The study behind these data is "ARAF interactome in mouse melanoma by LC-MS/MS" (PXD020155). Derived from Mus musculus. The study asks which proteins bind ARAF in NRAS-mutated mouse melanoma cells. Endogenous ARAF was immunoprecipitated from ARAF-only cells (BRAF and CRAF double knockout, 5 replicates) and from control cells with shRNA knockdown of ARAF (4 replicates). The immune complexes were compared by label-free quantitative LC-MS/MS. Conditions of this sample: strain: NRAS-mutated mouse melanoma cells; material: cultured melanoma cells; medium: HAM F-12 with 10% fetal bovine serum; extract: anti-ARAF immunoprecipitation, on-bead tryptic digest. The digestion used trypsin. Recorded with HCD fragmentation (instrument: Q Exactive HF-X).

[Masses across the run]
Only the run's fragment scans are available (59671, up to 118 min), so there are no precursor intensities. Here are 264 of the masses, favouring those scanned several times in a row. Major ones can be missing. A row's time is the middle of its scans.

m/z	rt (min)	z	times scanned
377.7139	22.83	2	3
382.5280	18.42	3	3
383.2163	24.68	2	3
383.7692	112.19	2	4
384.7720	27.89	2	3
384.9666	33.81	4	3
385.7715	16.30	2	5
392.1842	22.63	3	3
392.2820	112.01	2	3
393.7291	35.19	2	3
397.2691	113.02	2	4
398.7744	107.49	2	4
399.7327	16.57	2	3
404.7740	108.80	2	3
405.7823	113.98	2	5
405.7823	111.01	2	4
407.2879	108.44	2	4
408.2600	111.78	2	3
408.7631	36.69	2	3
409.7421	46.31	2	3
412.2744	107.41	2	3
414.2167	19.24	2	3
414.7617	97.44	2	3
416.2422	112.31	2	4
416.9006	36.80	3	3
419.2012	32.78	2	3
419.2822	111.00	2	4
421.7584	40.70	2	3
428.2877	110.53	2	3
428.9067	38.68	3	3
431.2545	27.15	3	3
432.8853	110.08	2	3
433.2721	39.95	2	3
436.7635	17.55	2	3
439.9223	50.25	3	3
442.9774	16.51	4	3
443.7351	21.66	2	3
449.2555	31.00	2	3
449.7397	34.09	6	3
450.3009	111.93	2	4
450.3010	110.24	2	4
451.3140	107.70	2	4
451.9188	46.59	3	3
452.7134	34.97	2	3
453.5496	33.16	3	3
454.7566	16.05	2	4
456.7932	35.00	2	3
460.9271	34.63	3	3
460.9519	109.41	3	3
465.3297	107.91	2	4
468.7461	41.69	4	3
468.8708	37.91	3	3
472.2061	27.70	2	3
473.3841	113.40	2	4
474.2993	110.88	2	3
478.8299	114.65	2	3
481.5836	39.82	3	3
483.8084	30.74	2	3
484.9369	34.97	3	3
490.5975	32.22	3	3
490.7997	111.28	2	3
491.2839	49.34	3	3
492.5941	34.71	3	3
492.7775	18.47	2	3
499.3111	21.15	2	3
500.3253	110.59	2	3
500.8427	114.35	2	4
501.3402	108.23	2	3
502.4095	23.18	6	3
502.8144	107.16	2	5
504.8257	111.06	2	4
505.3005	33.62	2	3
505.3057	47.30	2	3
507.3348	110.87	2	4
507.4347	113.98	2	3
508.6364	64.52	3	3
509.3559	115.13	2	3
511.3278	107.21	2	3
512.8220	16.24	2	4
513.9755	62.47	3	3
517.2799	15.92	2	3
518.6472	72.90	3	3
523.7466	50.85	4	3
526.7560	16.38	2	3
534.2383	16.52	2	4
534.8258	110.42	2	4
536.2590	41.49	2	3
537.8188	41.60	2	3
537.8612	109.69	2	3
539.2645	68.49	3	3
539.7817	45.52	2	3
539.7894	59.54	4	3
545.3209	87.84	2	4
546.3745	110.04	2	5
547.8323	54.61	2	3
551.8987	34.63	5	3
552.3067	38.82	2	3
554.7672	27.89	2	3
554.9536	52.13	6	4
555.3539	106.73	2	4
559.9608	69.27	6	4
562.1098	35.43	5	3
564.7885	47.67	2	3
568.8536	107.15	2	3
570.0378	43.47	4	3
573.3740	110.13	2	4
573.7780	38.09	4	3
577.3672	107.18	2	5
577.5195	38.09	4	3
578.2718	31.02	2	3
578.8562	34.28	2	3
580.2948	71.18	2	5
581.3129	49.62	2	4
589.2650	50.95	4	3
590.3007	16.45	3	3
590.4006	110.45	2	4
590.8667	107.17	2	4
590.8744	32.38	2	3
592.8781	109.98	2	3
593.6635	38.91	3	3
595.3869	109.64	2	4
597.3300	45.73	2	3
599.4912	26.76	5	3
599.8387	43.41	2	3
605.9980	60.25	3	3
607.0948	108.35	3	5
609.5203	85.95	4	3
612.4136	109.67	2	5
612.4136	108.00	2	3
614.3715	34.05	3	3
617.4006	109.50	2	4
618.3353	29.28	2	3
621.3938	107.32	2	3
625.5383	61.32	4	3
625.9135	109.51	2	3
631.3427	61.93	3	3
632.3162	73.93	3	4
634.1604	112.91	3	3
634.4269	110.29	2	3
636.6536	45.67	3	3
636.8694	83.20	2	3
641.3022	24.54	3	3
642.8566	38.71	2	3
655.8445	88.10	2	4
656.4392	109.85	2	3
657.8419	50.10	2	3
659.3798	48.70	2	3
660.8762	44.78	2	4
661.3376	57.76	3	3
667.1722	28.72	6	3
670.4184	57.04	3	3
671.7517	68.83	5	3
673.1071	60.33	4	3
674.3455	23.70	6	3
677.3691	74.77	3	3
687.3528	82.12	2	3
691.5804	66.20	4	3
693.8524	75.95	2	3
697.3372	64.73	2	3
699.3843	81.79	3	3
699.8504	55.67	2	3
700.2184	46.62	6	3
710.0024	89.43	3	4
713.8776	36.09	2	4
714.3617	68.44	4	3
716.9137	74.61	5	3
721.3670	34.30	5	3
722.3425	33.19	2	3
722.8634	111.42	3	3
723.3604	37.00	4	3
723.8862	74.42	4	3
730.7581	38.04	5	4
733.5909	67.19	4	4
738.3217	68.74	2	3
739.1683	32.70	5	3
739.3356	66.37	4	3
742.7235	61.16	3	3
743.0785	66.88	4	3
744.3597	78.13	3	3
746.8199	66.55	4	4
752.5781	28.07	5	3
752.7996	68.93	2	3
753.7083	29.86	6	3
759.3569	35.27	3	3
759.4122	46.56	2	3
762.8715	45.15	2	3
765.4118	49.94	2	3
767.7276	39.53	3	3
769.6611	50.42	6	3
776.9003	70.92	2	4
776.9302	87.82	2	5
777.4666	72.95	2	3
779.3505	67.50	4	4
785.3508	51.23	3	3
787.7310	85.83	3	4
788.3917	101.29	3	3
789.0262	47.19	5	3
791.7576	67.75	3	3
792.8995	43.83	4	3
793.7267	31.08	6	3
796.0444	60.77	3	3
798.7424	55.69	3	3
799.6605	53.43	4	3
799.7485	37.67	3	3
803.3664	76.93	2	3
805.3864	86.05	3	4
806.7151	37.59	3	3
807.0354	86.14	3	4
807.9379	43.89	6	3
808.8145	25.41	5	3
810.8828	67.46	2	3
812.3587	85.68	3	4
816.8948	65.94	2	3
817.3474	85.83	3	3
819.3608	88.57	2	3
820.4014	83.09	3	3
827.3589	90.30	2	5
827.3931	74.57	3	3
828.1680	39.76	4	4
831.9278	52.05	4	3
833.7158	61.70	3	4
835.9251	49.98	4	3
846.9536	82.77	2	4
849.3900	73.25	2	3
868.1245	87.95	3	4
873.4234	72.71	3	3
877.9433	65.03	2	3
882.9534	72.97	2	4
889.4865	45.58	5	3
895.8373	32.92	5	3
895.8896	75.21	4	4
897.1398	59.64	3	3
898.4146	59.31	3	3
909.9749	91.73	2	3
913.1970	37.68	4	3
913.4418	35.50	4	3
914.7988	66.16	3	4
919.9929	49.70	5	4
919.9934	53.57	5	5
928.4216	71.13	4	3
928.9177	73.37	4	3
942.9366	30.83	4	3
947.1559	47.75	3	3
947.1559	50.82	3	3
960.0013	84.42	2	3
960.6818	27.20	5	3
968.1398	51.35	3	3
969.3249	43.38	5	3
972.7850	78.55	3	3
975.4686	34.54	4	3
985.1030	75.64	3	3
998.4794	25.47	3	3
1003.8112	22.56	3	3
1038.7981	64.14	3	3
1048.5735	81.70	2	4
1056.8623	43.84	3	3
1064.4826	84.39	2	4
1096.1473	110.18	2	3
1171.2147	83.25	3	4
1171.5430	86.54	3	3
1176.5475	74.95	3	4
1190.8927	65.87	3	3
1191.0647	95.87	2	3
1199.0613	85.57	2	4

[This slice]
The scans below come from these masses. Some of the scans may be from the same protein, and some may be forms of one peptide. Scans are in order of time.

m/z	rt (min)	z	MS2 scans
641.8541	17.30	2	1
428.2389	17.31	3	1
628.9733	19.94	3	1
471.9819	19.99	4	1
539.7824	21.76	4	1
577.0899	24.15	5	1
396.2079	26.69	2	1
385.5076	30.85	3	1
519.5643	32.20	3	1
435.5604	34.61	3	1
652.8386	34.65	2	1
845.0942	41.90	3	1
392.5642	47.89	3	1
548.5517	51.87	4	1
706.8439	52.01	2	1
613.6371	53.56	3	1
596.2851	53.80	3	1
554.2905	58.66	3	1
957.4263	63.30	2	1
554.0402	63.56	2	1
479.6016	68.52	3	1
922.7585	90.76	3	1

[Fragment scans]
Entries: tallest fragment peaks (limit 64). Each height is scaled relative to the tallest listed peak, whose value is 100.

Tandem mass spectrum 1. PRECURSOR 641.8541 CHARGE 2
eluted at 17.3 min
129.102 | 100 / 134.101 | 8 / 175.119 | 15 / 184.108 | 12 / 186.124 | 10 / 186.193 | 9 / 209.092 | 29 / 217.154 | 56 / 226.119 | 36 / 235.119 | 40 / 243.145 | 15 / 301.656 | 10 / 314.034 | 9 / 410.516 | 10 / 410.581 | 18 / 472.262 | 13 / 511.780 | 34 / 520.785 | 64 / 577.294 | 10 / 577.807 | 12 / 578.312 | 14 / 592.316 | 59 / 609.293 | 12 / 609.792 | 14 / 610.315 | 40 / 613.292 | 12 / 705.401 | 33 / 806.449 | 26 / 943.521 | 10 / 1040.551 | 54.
Annotated peaks: 705.401 y6, 806.449 y7, 943.521 y8, 472.262 y8++, 1040.551 y9, 520.785 y9++, 243.145 b2, 578.312 b5, 129.102 y1-H2O, 511.780 y9-H2O++, 226.119 b2-NH3
Likeliest peptide: NKPHTPFRASK (confidence 90%)

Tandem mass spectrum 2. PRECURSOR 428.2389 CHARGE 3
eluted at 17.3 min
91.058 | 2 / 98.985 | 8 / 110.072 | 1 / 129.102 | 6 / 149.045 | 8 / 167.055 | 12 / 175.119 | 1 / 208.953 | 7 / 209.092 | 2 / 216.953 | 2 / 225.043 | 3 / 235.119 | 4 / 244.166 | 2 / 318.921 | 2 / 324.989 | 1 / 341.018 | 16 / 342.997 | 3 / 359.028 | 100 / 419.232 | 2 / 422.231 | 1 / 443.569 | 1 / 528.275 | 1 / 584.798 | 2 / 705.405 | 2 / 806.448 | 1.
Annotated peaks: 705.405 y6, 806.448 y7, 129.102 y1-H2O, 422.231 precursor-H2O+++, 110.072 H immonium
Likeliest peptide: NKPHTPFRASK (confidence 60%) or none of these (confidence 40%)

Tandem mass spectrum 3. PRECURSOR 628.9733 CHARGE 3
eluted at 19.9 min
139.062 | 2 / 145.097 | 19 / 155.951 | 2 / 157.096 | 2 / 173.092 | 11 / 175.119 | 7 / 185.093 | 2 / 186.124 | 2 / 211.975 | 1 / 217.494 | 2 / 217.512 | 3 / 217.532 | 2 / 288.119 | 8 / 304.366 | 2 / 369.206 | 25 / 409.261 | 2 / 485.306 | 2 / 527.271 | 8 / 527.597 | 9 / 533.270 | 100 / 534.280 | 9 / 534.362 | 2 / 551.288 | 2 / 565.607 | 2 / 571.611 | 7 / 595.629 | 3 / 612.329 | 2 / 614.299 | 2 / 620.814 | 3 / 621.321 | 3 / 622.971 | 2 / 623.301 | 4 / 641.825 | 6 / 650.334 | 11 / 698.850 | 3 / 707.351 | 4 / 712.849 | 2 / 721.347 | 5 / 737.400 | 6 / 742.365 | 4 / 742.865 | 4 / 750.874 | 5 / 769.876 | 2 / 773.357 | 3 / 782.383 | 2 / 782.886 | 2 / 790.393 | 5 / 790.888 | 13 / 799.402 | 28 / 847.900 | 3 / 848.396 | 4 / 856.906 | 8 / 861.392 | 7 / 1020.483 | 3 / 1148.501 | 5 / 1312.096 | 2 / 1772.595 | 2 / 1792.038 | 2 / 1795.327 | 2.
Annotated peaks: 175.119 y1, 737.400 y6, 369.206 y6++, 650.334 y11++, 707.351 y12++, 750.874 y13++, 799.402 y14++, 533.270 y14+++, 856.906 y15++, 571.611 y15+++, 173.092 b2, 288.119 b3, 1148.501 b11, 534.280 y4-NH3, 641.825 y11-NH3++, 698.850 y12-NH3++, 742.365 y13-NH3++, 790.393 y14-H2O++, 790.888 y14-NH3++, 847.900 y15-H2O++, 848.396 y15-NH3++, 145.097 a2, 622.971 precursor-H2O+++, 623.301 precursor-NH3+++, 157.096 int. VG, 185.093 int. PS, 742.865 y13-NH3++ iso1
Likeliest peptide: TADPSNPGRHDSVGRYR (confidence 90%)

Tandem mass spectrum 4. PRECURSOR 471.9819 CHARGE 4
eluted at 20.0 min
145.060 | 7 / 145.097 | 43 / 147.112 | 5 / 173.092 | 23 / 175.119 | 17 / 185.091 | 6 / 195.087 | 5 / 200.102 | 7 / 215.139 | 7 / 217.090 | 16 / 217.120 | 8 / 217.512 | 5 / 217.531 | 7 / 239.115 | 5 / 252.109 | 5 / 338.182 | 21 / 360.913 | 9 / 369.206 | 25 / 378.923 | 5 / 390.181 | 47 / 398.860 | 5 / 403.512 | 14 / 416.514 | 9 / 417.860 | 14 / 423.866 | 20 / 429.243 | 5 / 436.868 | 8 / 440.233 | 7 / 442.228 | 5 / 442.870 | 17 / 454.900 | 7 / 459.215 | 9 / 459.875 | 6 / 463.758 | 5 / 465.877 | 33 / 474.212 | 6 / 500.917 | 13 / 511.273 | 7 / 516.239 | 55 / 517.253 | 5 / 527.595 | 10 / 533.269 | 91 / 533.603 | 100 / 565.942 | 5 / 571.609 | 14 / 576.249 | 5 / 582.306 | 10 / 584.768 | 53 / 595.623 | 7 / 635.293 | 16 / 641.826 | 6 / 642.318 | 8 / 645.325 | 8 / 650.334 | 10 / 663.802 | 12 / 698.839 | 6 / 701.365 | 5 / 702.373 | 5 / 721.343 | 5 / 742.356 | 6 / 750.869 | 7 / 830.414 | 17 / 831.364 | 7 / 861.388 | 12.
The same neutral mass as scan 3, at another charge and at about the same time. Shared peaks include scan 3's b2, y1, y6++, y11++, y13++, y14+++ and y15+++.
Annotated peaks: 175.119 y1, 338.182 y2, 369.206 y6++, 650.334 y11++, 750.869 y13++, 500.917 y13+++, 533.269 y14+++, 571.609 y15+++, 173.092 b2, 641.826 y11-NH3++, 698.839 y12-NH3++, 742.356 y13-NH3++, 145.097 a2, 533.603 y14+++ iso1
Likeliest peptide: TADPSNPGRHDSVGRYR (confidence 99%)

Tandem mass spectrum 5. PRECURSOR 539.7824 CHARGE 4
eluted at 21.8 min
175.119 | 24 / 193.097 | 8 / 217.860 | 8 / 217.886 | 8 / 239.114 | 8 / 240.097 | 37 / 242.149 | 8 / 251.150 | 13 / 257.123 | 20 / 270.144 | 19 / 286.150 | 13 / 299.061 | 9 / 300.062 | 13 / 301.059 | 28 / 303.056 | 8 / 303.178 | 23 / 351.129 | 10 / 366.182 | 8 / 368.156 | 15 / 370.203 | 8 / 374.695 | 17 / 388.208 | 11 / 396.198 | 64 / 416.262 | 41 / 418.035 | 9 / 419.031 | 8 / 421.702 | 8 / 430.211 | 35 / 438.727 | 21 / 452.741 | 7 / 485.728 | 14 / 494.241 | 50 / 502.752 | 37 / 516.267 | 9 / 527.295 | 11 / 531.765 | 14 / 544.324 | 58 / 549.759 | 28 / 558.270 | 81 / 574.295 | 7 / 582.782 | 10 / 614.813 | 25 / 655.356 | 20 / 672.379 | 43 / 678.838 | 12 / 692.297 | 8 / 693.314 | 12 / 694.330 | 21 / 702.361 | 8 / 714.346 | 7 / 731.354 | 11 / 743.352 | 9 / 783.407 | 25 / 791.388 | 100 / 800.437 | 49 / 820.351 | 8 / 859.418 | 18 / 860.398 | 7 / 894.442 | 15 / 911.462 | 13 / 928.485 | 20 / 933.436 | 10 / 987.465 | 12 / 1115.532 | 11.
Annotated peaks: 175.119 y1, 303.178 y2, 416.262 y3, 544.324 y4, 672.379 y5, 800.437 y6, 251.150 b2, 388.208 b3, 516.267 b4, 731.354 b6, 366.182 b6++, 859.418 b7, 430.211 b7++, 987.465 b8, 494.241 b8++, 1115.532 b9, 558.270 b9++, 614.813 b10++, 678.838 b11++, 286.150 y2-NH3, 527.295 y4-NH3, 655.356 y5-NH3, 783.407 y6-NH3, 911.462 y7-NH3, 421.702 b7-NH3++, 485.728 b8-NH3++, 549.759 b9-NH3++, 242.149 int. QI, 257.123 int. QQ
Likeliest peptide: LHHQSQQQQIQQQQLQR (confidence 99%)

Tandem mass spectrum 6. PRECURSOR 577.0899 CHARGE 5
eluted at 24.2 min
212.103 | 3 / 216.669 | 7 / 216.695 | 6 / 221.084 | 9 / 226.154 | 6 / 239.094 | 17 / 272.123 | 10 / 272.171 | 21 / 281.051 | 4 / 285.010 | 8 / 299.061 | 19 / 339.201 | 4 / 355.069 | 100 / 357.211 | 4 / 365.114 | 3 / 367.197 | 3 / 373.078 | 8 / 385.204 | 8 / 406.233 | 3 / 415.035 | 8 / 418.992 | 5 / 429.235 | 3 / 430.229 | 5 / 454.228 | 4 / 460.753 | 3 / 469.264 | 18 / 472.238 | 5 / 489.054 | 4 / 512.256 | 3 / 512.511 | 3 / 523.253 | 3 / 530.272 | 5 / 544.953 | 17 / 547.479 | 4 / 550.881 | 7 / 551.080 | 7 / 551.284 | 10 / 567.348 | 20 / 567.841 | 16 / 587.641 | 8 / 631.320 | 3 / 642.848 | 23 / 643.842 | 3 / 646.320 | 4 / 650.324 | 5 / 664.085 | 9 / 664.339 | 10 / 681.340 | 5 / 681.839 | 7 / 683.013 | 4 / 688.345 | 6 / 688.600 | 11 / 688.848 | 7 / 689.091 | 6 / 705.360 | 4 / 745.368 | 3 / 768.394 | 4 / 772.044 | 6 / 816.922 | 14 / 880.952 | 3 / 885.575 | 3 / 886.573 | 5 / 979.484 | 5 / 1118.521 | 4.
Annotated peaks: 272.171 y2, 530.272 y10++, 642.848 y12++, 768.394 y15++, 816.922 y16++, 544.953 y16+++, 880.952 y18++, 587.641 y18+++, 631.320 y19+++, 650.324 y20+++, 772.044 y25+++, 550.881 y30^5, 551.080 y30^5 iso1, 551.284 y30^5 iso2
Likeliest peptide: MPGGPKPGGGPGMGAPGGHPKPPHRGGGEPR (confidence 90%)

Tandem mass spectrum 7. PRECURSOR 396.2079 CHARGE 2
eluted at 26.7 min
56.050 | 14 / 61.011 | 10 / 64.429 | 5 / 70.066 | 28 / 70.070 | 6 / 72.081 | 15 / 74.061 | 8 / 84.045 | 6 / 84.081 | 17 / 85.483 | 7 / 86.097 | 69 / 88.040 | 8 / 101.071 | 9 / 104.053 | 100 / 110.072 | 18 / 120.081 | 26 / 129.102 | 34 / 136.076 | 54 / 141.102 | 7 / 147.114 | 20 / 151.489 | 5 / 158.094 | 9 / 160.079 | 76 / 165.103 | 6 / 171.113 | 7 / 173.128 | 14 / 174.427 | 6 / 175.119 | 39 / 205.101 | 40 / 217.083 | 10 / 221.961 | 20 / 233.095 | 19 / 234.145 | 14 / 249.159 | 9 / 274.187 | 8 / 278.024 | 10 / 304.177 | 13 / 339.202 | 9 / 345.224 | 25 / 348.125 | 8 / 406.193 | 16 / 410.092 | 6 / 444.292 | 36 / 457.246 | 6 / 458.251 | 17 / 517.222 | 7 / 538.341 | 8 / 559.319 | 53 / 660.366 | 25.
Annotated peaks: 175.119 y1, 274.187 y2, 345.224 y3, 444.292 y4, 559.319 y5, 660.366 y6, 233.095 b2, 348.125 b3, 158.094 y1-NH3, 205.101 a2, 72.081 V immonium, 74.061 T immonium, 88.040 D immonium, 104.053 M immonium
Likeliest peptide: MTDVAVR (confidence 99%)

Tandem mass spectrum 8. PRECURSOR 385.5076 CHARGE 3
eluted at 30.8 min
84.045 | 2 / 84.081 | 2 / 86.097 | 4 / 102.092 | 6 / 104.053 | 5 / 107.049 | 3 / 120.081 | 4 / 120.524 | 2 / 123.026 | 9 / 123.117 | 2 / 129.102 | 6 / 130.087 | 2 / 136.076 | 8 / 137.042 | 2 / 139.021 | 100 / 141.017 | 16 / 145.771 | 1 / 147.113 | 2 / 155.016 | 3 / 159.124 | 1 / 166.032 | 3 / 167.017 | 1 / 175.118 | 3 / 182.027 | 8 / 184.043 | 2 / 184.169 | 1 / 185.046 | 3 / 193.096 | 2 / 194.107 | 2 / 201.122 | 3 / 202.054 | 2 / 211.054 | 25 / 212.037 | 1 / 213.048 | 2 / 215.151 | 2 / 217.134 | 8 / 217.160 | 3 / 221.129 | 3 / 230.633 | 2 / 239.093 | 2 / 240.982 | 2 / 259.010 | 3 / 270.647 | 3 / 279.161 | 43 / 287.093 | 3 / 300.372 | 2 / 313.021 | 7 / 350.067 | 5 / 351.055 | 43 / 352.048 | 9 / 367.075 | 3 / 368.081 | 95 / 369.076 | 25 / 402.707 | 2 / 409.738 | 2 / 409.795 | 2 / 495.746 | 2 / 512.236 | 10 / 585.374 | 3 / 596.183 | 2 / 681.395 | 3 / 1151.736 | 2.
Annotated peaks: 175.118 y1, 230.633 y3++, 279.161 y4++, 512.236 y8++, 270.647 y4-NH3++, 84.045 E-H2O immonium, 104.053 M immonium, 136.076 Y immonium
Likeliest peptide: MGYMDPRER (confidence 90%)

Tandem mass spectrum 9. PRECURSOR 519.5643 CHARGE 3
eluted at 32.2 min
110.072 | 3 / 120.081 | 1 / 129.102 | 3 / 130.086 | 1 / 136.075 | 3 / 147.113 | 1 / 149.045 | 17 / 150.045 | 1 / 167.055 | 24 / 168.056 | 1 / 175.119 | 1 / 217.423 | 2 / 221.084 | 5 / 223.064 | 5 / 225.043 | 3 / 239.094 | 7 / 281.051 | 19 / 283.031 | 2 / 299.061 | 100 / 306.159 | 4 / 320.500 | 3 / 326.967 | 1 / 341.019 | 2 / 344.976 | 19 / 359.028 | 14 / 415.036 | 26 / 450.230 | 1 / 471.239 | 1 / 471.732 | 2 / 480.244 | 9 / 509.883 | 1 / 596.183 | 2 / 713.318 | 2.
Compared with scan 8, the neutral mass is about 402.17 Da heavier. Recurring here: scan 8's y1. Shifted by that mass, divided by the ion's charge: that scan's y4++ to 480.244 (y7++ here), y8++ to 713.318 (y11++ here).
Annotated peaks: 175.119 y1, 306.159 y2, 480.244 y7++, 713.318 y11++, 471.239 y7-H2O++, 471.732 y7-NH3++, 136.075 Y immonium
Likeliest peptide: MGYMDPRERDMR (confidence 90%)

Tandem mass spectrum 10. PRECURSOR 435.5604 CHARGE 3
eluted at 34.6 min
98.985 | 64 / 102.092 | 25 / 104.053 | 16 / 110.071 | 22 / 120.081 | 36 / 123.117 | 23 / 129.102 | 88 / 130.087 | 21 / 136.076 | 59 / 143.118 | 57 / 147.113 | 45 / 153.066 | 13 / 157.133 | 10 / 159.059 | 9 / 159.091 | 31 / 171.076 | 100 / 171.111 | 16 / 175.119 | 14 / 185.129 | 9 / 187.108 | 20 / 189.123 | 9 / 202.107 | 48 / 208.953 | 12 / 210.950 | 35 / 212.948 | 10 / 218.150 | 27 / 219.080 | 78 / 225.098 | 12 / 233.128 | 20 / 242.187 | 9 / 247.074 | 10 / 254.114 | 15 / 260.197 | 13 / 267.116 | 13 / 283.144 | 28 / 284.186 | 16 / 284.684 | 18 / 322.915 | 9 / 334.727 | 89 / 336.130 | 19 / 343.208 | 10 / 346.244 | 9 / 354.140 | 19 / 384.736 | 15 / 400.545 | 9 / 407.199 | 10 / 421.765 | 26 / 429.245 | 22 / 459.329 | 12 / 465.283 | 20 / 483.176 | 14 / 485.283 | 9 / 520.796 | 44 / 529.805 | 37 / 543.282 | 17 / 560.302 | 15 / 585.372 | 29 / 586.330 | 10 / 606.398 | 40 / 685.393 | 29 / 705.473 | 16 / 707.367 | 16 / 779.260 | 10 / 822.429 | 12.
Annotated peaks: 147.113 y1, 218.150 y2, 346.244 y3, 459.329 y4, 606.398 y5, 705.473 y6, 421.765 y7++, 465.283 y8++, 529.805 y9++, 247.074 b2, 129.102 y1-H2O, 130.087 y1-NH3, 520.796 y9-H2O++, 219.080 a2, 336.130 int. ESH-H2O, 354.140 int. ESH, 104.053 M immonium, 110.071 H immonium, 120.081 F immonium
Likeliest peptide: DMESHVFLKAK (confidence 99%)

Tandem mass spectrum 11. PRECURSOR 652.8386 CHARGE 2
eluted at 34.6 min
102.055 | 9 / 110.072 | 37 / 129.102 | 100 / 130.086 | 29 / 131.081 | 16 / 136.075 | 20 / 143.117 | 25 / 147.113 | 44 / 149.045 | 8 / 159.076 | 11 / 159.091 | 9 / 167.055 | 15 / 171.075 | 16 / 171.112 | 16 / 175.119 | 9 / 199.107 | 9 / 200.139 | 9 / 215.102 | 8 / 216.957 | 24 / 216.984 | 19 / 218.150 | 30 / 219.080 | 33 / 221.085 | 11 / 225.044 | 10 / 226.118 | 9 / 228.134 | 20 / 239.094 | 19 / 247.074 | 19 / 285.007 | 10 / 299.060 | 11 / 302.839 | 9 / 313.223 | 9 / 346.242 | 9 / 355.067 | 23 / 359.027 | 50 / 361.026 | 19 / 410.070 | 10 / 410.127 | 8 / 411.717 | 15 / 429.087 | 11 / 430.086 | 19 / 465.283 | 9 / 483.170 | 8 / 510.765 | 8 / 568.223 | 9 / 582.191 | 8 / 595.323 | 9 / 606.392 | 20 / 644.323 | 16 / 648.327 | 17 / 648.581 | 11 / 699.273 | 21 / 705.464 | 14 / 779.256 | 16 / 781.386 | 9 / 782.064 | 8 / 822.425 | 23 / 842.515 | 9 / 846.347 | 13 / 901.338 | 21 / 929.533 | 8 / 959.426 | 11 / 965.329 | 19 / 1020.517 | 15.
Same neutral mass as scan 10, in a different charge state and at about the same time. Recurring here: scan 10's b2, y1, y2, y3, y5, y6 and y8++.
Annotated peaks: 147.113 y1, 218.150 y2, 346.242 y3, 606.392 y5, 705.464 y6, 842.515 y7, 465.283 y8++, 595.323 y10++, 247.074 b2, 699.273 b6, 846.347 b7, 959.426 b8, 129.102 y1-H2O, 130.086 y1-NH3, 200.139 y2-H2O, 582.191 b5-H2O, 219.080 a2, 644.323 precursor-NH3++, 313.223 int. LKA, 102.055 E immonium, 110.072 H immonium
Likeliest peptide: DMESHVFLKAK (confidence 99%)

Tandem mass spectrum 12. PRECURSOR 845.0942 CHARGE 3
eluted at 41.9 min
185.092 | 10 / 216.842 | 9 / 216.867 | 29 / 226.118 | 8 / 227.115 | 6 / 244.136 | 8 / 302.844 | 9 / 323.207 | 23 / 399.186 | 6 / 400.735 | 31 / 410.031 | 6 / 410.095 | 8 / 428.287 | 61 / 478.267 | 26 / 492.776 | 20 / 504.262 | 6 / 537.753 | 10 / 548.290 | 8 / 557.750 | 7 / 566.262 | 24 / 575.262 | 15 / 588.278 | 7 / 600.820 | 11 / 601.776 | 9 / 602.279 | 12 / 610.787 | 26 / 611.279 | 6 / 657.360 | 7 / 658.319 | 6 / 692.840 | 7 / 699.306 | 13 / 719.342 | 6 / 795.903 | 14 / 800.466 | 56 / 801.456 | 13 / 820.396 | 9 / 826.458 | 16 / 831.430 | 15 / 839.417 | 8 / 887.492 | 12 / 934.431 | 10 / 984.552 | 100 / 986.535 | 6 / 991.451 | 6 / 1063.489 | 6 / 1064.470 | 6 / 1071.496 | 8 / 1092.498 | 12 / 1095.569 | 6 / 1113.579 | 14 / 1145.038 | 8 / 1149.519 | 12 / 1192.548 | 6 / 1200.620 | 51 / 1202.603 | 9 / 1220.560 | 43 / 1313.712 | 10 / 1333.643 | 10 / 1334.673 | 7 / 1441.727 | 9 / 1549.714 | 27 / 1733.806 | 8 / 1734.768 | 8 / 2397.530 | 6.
Annotated peaks: 478.267 y4, 800.466 y7, 400.735 y7++, 887.492 y8, 984.552 y9, 492.776 y9++, 1113.579 y10, 1200.620 y11, 600.820 y11++, 1313.712 y12, 657.360 y12++, 244.136 b2, 504.262 b4, 719.342 b7, 820.396 b8, 934.431 b9, 991.451 b10, 1092.498 b11, 1149.519 b12, 575.262 b12++, 1220.560 b13, 610.787 b13++, 1333.643 b14, 1549.714 b16, 1733.806 b18, 1095.569 y10-H2O, 548.290 y10-H2O++, 227.115 b2-NH3, 537.753 b11-H2O++, 566.262 b12-H2O++, 601.776 b13-H2O++, 602.279 b13-NH3++, 658.319 b14-H2O++, 839.417 precursor-NH3+++, 185.092 int. PS, 323.207 int. PPK
Likeliest peptide: SRPYSAGTNGTGAISEPSPPKPSFK (confidence 99%)

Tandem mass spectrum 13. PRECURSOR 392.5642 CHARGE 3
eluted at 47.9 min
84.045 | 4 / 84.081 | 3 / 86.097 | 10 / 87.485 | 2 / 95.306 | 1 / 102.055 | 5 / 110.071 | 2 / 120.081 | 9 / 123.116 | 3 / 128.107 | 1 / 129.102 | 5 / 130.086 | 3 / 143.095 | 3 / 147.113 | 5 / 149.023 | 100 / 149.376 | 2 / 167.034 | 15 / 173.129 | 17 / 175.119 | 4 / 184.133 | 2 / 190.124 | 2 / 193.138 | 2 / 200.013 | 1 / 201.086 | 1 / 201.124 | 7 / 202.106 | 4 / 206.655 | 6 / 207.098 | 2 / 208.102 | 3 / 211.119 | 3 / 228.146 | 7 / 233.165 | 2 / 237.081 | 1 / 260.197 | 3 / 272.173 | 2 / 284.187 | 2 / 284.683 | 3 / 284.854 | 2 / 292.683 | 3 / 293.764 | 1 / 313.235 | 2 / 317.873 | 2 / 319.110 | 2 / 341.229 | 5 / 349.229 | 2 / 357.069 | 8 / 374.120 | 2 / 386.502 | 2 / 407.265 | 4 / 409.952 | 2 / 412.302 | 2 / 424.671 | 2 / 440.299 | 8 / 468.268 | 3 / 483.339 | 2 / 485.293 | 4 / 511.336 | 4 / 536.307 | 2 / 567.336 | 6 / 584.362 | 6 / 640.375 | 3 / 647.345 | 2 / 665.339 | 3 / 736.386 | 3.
Annotated peaks: 147.113 y1, 260.197 y2, 407.265 y3, 536.307 y4, 736.386 y6, 228.146 b2, 341.229 b3, 440.299 b4, 511.336 b5, 640.375 b6, 129.102 y1-H2O, 130.086 y1-NH3, 647.345 y5-H2O, 211.119 b2-NH3, 313.235 a3, 412.302 a4, 483.339 a5, 84.045 E-H2O immonium, 84.081 K-NH3 immonium, 86.097 L/I immonium, 102.055 E immonium, 120.081 F immonium
Likeliest peptide: ARIVAEEFLK (confidence 99%)

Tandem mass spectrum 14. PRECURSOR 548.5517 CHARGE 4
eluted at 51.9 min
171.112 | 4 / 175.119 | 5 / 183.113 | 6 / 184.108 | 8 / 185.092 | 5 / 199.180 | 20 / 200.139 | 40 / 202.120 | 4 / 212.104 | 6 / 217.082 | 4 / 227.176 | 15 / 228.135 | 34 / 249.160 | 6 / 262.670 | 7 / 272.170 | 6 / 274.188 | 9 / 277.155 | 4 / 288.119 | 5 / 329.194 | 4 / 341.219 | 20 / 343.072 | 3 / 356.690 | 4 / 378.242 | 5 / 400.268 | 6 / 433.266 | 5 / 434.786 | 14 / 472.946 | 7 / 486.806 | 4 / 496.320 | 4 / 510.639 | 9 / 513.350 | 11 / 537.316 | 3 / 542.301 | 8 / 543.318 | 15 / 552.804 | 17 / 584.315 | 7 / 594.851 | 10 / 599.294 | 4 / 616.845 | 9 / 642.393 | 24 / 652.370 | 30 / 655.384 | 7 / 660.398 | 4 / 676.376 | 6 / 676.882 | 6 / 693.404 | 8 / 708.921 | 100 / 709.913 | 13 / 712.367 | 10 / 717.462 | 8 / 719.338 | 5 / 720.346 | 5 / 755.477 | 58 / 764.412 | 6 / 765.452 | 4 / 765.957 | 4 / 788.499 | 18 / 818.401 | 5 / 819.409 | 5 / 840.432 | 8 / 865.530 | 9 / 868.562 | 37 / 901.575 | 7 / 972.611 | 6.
Annotated peaks: 717.462 y6, 788.499 y7, 901.575 y8, 972.611 y9, 594.851 y11++, 676.376 y12++, 228.135 b2, 584.315 b5, 712.367 b6, 356.690 b6++, 840.432 b7, 184.108 b3-NH3++, 200.139 a2, 288.119 int. SEA, 676.882 y12++ iso1
Likeliest peptide: LNREAQQYSEALASTRILK (confidence 99%)
Looks chimeric with: NLILELKPR, charge 2, m/z 548.35; its peaks: 175.119 y1, 272.170 y2, 341.219 b3, 400.268 y3, 513.350 y4, 642.393 y5, 755.477 y6, 868.562 y7

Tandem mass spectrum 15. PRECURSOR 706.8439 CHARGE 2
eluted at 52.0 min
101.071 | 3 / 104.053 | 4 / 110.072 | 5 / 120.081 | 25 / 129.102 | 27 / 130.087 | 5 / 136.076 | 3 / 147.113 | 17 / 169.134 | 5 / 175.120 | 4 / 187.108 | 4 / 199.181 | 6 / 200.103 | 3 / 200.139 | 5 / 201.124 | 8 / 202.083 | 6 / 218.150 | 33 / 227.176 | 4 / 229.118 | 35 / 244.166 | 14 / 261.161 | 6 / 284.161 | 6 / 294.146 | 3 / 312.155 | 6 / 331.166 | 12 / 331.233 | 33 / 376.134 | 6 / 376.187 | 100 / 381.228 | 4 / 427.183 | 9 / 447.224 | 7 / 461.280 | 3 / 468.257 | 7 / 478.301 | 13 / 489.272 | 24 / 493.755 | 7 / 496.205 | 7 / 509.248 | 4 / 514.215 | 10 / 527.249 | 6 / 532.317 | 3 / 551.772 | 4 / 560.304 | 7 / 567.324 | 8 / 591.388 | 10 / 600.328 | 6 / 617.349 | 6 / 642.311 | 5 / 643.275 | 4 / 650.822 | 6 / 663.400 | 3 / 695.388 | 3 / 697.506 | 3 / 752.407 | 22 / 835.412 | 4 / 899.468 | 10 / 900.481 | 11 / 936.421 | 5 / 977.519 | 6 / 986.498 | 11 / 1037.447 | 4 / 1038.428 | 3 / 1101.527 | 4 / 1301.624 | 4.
Annotated peaks: 147.113 y1, 244.166 y2, 381.228 y3, 468.257 y4, 567.324 y5, 695.388 y6, 752.407 y7, 899.468 y8, 986.498 y9, 493.755 y9++, 1101.527 y10, 312.155 b3, 427.183 b4, 514.215 b5, 129.102 y1-H2O, 130.087 y1-NH3, 642.311 y12-H2O++, 294.146 b3-H2O, 496.205 b5-H2O, 643.275 b6-H2O, 284.161 a3, 101.071 Q immonium, 110.072 H immonium, 120.081 F immonium
Likeliest peptide: [Gln->pyro-Glu]-QSIDSFGQVSHPK (confidence 99%)

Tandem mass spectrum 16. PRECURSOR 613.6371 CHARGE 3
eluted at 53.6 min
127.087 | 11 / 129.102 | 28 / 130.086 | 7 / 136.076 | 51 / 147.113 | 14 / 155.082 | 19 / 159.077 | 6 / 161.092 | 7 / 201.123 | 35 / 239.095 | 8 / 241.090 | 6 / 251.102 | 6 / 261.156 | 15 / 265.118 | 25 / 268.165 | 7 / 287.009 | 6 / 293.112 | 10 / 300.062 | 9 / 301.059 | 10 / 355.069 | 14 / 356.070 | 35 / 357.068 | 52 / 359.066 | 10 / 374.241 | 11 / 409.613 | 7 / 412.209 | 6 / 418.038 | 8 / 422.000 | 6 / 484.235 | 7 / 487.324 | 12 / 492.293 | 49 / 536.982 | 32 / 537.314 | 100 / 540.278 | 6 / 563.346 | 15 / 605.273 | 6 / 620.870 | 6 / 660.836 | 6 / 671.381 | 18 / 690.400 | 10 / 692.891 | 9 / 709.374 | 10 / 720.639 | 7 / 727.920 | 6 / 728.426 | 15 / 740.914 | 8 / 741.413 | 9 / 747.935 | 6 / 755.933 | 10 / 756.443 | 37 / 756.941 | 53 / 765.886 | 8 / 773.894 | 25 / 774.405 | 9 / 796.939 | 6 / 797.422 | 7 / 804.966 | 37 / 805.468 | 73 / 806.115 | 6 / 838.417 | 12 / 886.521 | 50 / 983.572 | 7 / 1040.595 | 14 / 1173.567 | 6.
Annotated peaks: 147.113 y1, 261.156 y2, 374.241 y3, 487.324 y4, 709.374 y12++, 773.894 y13++, 838.417 y14++, 293.112 b2, 129.102 y1-H2O, 130.086 y1-NH3, 265.118 a2, 136.076 Y immonium
Likeliest peptide: YEEMREEASNILLNK (confidence 99%)

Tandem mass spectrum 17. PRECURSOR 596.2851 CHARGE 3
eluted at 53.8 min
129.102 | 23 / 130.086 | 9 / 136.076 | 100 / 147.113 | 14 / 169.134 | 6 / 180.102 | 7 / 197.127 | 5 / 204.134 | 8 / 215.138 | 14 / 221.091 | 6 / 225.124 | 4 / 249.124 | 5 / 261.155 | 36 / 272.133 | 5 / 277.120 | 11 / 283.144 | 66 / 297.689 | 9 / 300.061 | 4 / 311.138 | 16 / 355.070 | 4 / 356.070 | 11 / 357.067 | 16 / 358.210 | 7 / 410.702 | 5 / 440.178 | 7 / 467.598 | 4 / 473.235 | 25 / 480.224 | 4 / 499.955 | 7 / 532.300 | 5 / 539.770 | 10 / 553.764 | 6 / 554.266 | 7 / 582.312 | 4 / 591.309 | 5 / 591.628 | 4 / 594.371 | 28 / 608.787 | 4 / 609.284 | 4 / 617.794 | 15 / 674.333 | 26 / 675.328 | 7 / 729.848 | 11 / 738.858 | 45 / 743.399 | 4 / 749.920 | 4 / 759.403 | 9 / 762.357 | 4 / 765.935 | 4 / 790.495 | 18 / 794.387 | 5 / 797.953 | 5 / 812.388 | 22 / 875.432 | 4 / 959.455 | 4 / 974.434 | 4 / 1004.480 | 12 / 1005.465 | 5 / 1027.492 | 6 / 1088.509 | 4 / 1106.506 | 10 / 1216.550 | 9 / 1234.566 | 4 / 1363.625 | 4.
Annotated peaks: 147.113 y1, 204.134 y2, 261.155 y3, 473.235 y5, 959.455 y10, 480.224 y10++, 1106.506 y11, 553.764 y11++, 1234.566 y12, 617.794 y12++, 674.333 y13++, 738.858 y14++, 812.388 y15++, 311.138 b2, 440.178 b3, 129.102 y1-H2O, 130.086 y1-NH3, 1088.509 y11-H2O, 1216.550 y12-H2O, 608.787 y12-H2O++, 609.284 y12-NH3++, 729.848 y14-H2O++, 283.144 a2, 249.124 int. FE-CO, 277.120 int. FE, 136.076 Y immonium, 554.266 y11++ iso1
Likeliest peptide: YFEIQFSRGGEPDGGK (confidence 99%)

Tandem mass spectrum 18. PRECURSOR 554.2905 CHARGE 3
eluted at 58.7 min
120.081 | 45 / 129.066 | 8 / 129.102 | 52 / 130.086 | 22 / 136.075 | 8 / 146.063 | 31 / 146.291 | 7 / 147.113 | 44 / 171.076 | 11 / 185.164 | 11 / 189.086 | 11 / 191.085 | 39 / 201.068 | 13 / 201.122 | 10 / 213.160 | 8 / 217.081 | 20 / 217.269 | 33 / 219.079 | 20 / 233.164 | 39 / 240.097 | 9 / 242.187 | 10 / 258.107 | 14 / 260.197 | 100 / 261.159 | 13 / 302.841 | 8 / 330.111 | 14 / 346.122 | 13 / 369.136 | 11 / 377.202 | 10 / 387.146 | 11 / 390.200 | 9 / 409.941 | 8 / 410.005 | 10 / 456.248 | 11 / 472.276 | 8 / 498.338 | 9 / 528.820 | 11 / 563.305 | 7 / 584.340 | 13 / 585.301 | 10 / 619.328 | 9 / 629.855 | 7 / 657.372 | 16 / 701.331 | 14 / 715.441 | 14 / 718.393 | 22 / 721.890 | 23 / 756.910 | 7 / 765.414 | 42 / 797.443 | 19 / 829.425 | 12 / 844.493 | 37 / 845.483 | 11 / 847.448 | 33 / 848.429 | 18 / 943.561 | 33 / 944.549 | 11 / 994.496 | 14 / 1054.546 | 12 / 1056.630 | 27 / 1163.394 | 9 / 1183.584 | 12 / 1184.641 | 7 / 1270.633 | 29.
Annotated peaks: 147.113 y1, 260.197 y2, 715.441 y6, 844.493 y7, 943.561 y8, 472.276 y8++, 1056.630 y9, 528.820 y9++, 657.372 y11++, 721.890 y12++, 765.414 y13++, 219.079 b2, 701.331 b12++, 129.102 y1-H2O, 130.086 y1-NH3, 242.187 y2-H2O, 584.340 y5-H2O, 756.910 y13-NH3++, 201.068 b2-H2O, 330.111 b3-H2O, 191.085 a2, 185.164 int. LV-CO, 189.086 int. SE-CO, 213.160 int. LV, 217.081 int. SE, 240.097 int. EQ-H2O, 258.107 int. EQ, 346.122 int. SEE, 387.146 int. EEQ
Likeliest peptide: MSEEQLVELRADIK (confidence 99%)

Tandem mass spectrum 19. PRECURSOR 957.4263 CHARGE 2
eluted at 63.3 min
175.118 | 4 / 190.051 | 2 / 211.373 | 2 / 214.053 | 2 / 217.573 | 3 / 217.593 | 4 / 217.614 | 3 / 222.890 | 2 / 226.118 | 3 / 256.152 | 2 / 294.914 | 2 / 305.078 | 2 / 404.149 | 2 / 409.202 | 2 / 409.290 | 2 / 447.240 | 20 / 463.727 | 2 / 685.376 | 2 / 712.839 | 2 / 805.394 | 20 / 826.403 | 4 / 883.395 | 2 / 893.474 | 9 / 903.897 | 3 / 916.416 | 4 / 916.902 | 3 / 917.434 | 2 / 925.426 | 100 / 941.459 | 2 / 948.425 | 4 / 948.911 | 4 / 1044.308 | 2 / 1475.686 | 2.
Annotated peaks: 175.118 y1, 893.474 y7, 805.394 y14++, 190.051 b1, 305.078 b2, 404.149 b3, 447.240 y4-NH3, 925.426 precursor-CH4SO++, 948.425 precursor-H2O++, 948.911 precursor-NH3++
Likeliest peptide: [Acetyl]-M[Oxidation]DVSGQETDWRSAAFR (confidence 90%)

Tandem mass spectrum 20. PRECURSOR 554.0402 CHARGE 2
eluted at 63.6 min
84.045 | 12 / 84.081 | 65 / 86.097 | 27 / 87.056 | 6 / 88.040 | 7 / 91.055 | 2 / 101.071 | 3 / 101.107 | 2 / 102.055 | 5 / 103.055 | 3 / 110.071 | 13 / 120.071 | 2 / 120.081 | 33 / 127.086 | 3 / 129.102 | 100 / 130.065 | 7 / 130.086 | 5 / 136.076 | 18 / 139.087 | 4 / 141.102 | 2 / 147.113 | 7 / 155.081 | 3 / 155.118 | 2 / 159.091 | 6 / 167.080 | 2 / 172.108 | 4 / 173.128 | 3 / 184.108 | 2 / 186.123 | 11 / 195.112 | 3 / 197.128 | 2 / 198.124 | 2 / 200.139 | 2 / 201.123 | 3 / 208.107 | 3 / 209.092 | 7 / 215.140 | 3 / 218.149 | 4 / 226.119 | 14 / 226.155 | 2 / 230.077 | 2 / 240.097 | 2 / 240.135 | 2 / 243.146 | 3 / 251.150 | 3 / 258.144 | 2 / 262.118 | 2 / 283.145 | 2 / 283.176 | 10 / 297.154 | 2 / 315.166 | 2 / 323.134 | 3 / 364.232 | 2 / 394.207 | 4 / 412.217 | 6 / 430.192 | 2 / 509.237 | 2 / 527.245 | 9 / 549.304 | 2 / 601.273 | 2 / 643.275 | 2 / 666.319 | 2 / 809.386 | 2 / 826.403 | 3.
Annotated peaks: none made
Likeliest peptide: unassigned

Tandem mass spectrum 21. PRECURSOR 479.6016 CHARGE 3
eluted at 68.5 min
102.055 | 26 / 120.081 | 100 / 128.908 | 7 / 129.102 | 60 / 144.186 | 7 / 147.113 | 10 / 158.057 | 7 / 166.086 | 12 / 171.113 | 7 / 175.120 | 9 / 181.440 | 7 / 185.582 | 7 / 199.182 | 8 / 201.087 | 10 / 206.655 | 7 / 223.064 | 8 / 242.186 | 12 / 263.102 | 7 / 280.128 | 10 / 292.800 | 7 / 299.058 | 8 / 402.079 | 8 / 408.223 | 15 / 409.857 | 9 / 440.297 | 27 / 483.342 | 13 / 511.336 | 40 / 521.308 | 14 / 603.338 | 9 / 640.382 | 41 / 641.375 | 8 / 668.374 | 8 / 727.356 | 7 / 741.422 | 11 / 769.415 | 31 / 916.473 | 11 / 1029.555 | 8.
Compared with scan 13, the neutral mass is about 261.11 Da heavier. The peaks in common include that scan's b4, b5 and b6. Shifted by that mass: scan 13's y1 to 408.223 (y3 here), y2 to 521.308 (y4 here), y3 to 668.374 (y5 here).
Annotated peaks: 166.086 y1, 280.128 y2, 408.223 y3, 521.308 y4, 668.374 y5, 440.297 b4, 511.336 b5, 640.382 b6, 769.415 b7, 916.473 b8, 1029.555 b9, 263.102 y2-NH3, 483.342 a5, 741.422 a7, 171.113 int. VA, 201.087 int. AE, 242.186 int. LK, 102.055 E immonium, 120.081 F immonium
Likeliest peptide: ARIVAEEFLKNF (confidence 99%)

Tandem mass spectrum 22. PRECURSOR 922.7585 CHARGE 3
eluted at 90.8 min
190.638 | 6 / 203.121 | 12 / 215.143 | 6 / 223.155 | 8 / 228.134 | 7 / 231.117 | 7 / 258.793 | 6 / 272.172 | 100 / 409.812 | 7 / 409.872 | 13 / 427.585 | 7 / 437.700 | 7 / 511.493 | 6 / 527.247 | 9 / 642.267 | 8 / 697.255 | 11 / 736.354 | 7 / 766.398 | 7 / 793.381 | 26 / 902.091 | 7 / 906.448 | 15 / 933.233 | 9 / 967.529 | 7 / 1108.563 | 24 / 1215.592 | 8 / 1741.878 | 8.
Annotated peaks: none made
Likeliest peptide: none found

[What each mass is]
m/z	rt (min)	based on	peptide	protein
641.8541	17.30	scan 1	NKPHTPFRASK	Kif2a
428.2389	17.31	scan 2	NKPHTPFRASK (uncertain)	Kif2a, if the peptide is right
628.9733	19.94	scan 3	TADPSNPGRHDSVGRYR	Spats2
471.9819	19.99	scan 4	TADPSNPGRHDSVGRYR	Spats2
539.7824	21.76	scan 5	LHHQSQQQQIQQQQLQR	Med15
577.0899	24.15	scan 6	MPGGPKPGGGPGMGAPGGHPKPPHRGGGEPR	Sfpq
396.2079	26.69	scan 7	MTDVAVR	Spats2
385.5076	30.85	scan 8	MGYMDPRER	Sfpq
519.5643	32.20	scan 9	MGYMDPRERDMR	Sfpq
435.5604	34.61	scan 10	DMESHVFLKAK	Med15
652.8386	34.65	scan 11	DMESHVFLKAK	Med15
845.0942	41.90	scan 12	SRPYSAGTNGTGAISEPSPPKPSFK	Spats2
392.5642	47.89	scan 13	ARIVAEEFLK	Arpc4
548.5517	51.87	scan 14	LNREAQQYSEALASTRILK	Glipr2
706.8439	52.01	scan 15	[Gln->pyro-Glu]-QSIDSFGQVSHPK	Spats2
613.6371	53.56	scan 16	YEEMREEASNILLNK	Myo1f
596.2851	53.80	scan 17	YFEIQFSRGGEPDGGK	Myo1f
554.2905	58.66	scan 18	MSEEQLVELRADIK	Spats2
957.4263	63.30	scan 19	[Acetyl]-M[Oxidation]DVSGQETDWRSAAFR	Med15
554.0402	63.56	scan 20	unknown	-
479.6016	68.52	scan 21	ARIVAEEFLKNF	Arpc4
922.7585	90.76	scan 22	unknown	-

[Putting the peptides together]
- Scans 3, 4, 7, 12, 15 and 18: 5 peptides of Spermatogenesis-associated serine-rich protein 2 (Spats2, Q8K1N4). These scans cover residues 316-336, 363-375, 461-477 and 503-527 of its 545 residues.
- Scans 5, 10, 11 and 19: 3 peptides of Mediator of RNA polymerase II transcription subunit 15 (Med15, Q924H2). These scans cover residues 1-16, 40-50 and 227-243 of its 789 residues.
- Scans 6, 8 and 9: 3 peptides of Splicing factor, proline- and glutamine-rich (Sfpq, Q8VIJ6). These scans cover residues 204-234 and 592-603 of its 699 residues.
- Scans 13 and 21: 2 peptides of Actin-related protein 2/3 complex subunit 4 (Arpc4, P59999). These scans cover residues 157-168 of its 168 residues.
- Scans 16 and 17: 2 peptides of Unconventional myosin-If (Myo1f, P70248). These scans cover residues 171-186 and 713-727 of its 1099 residues.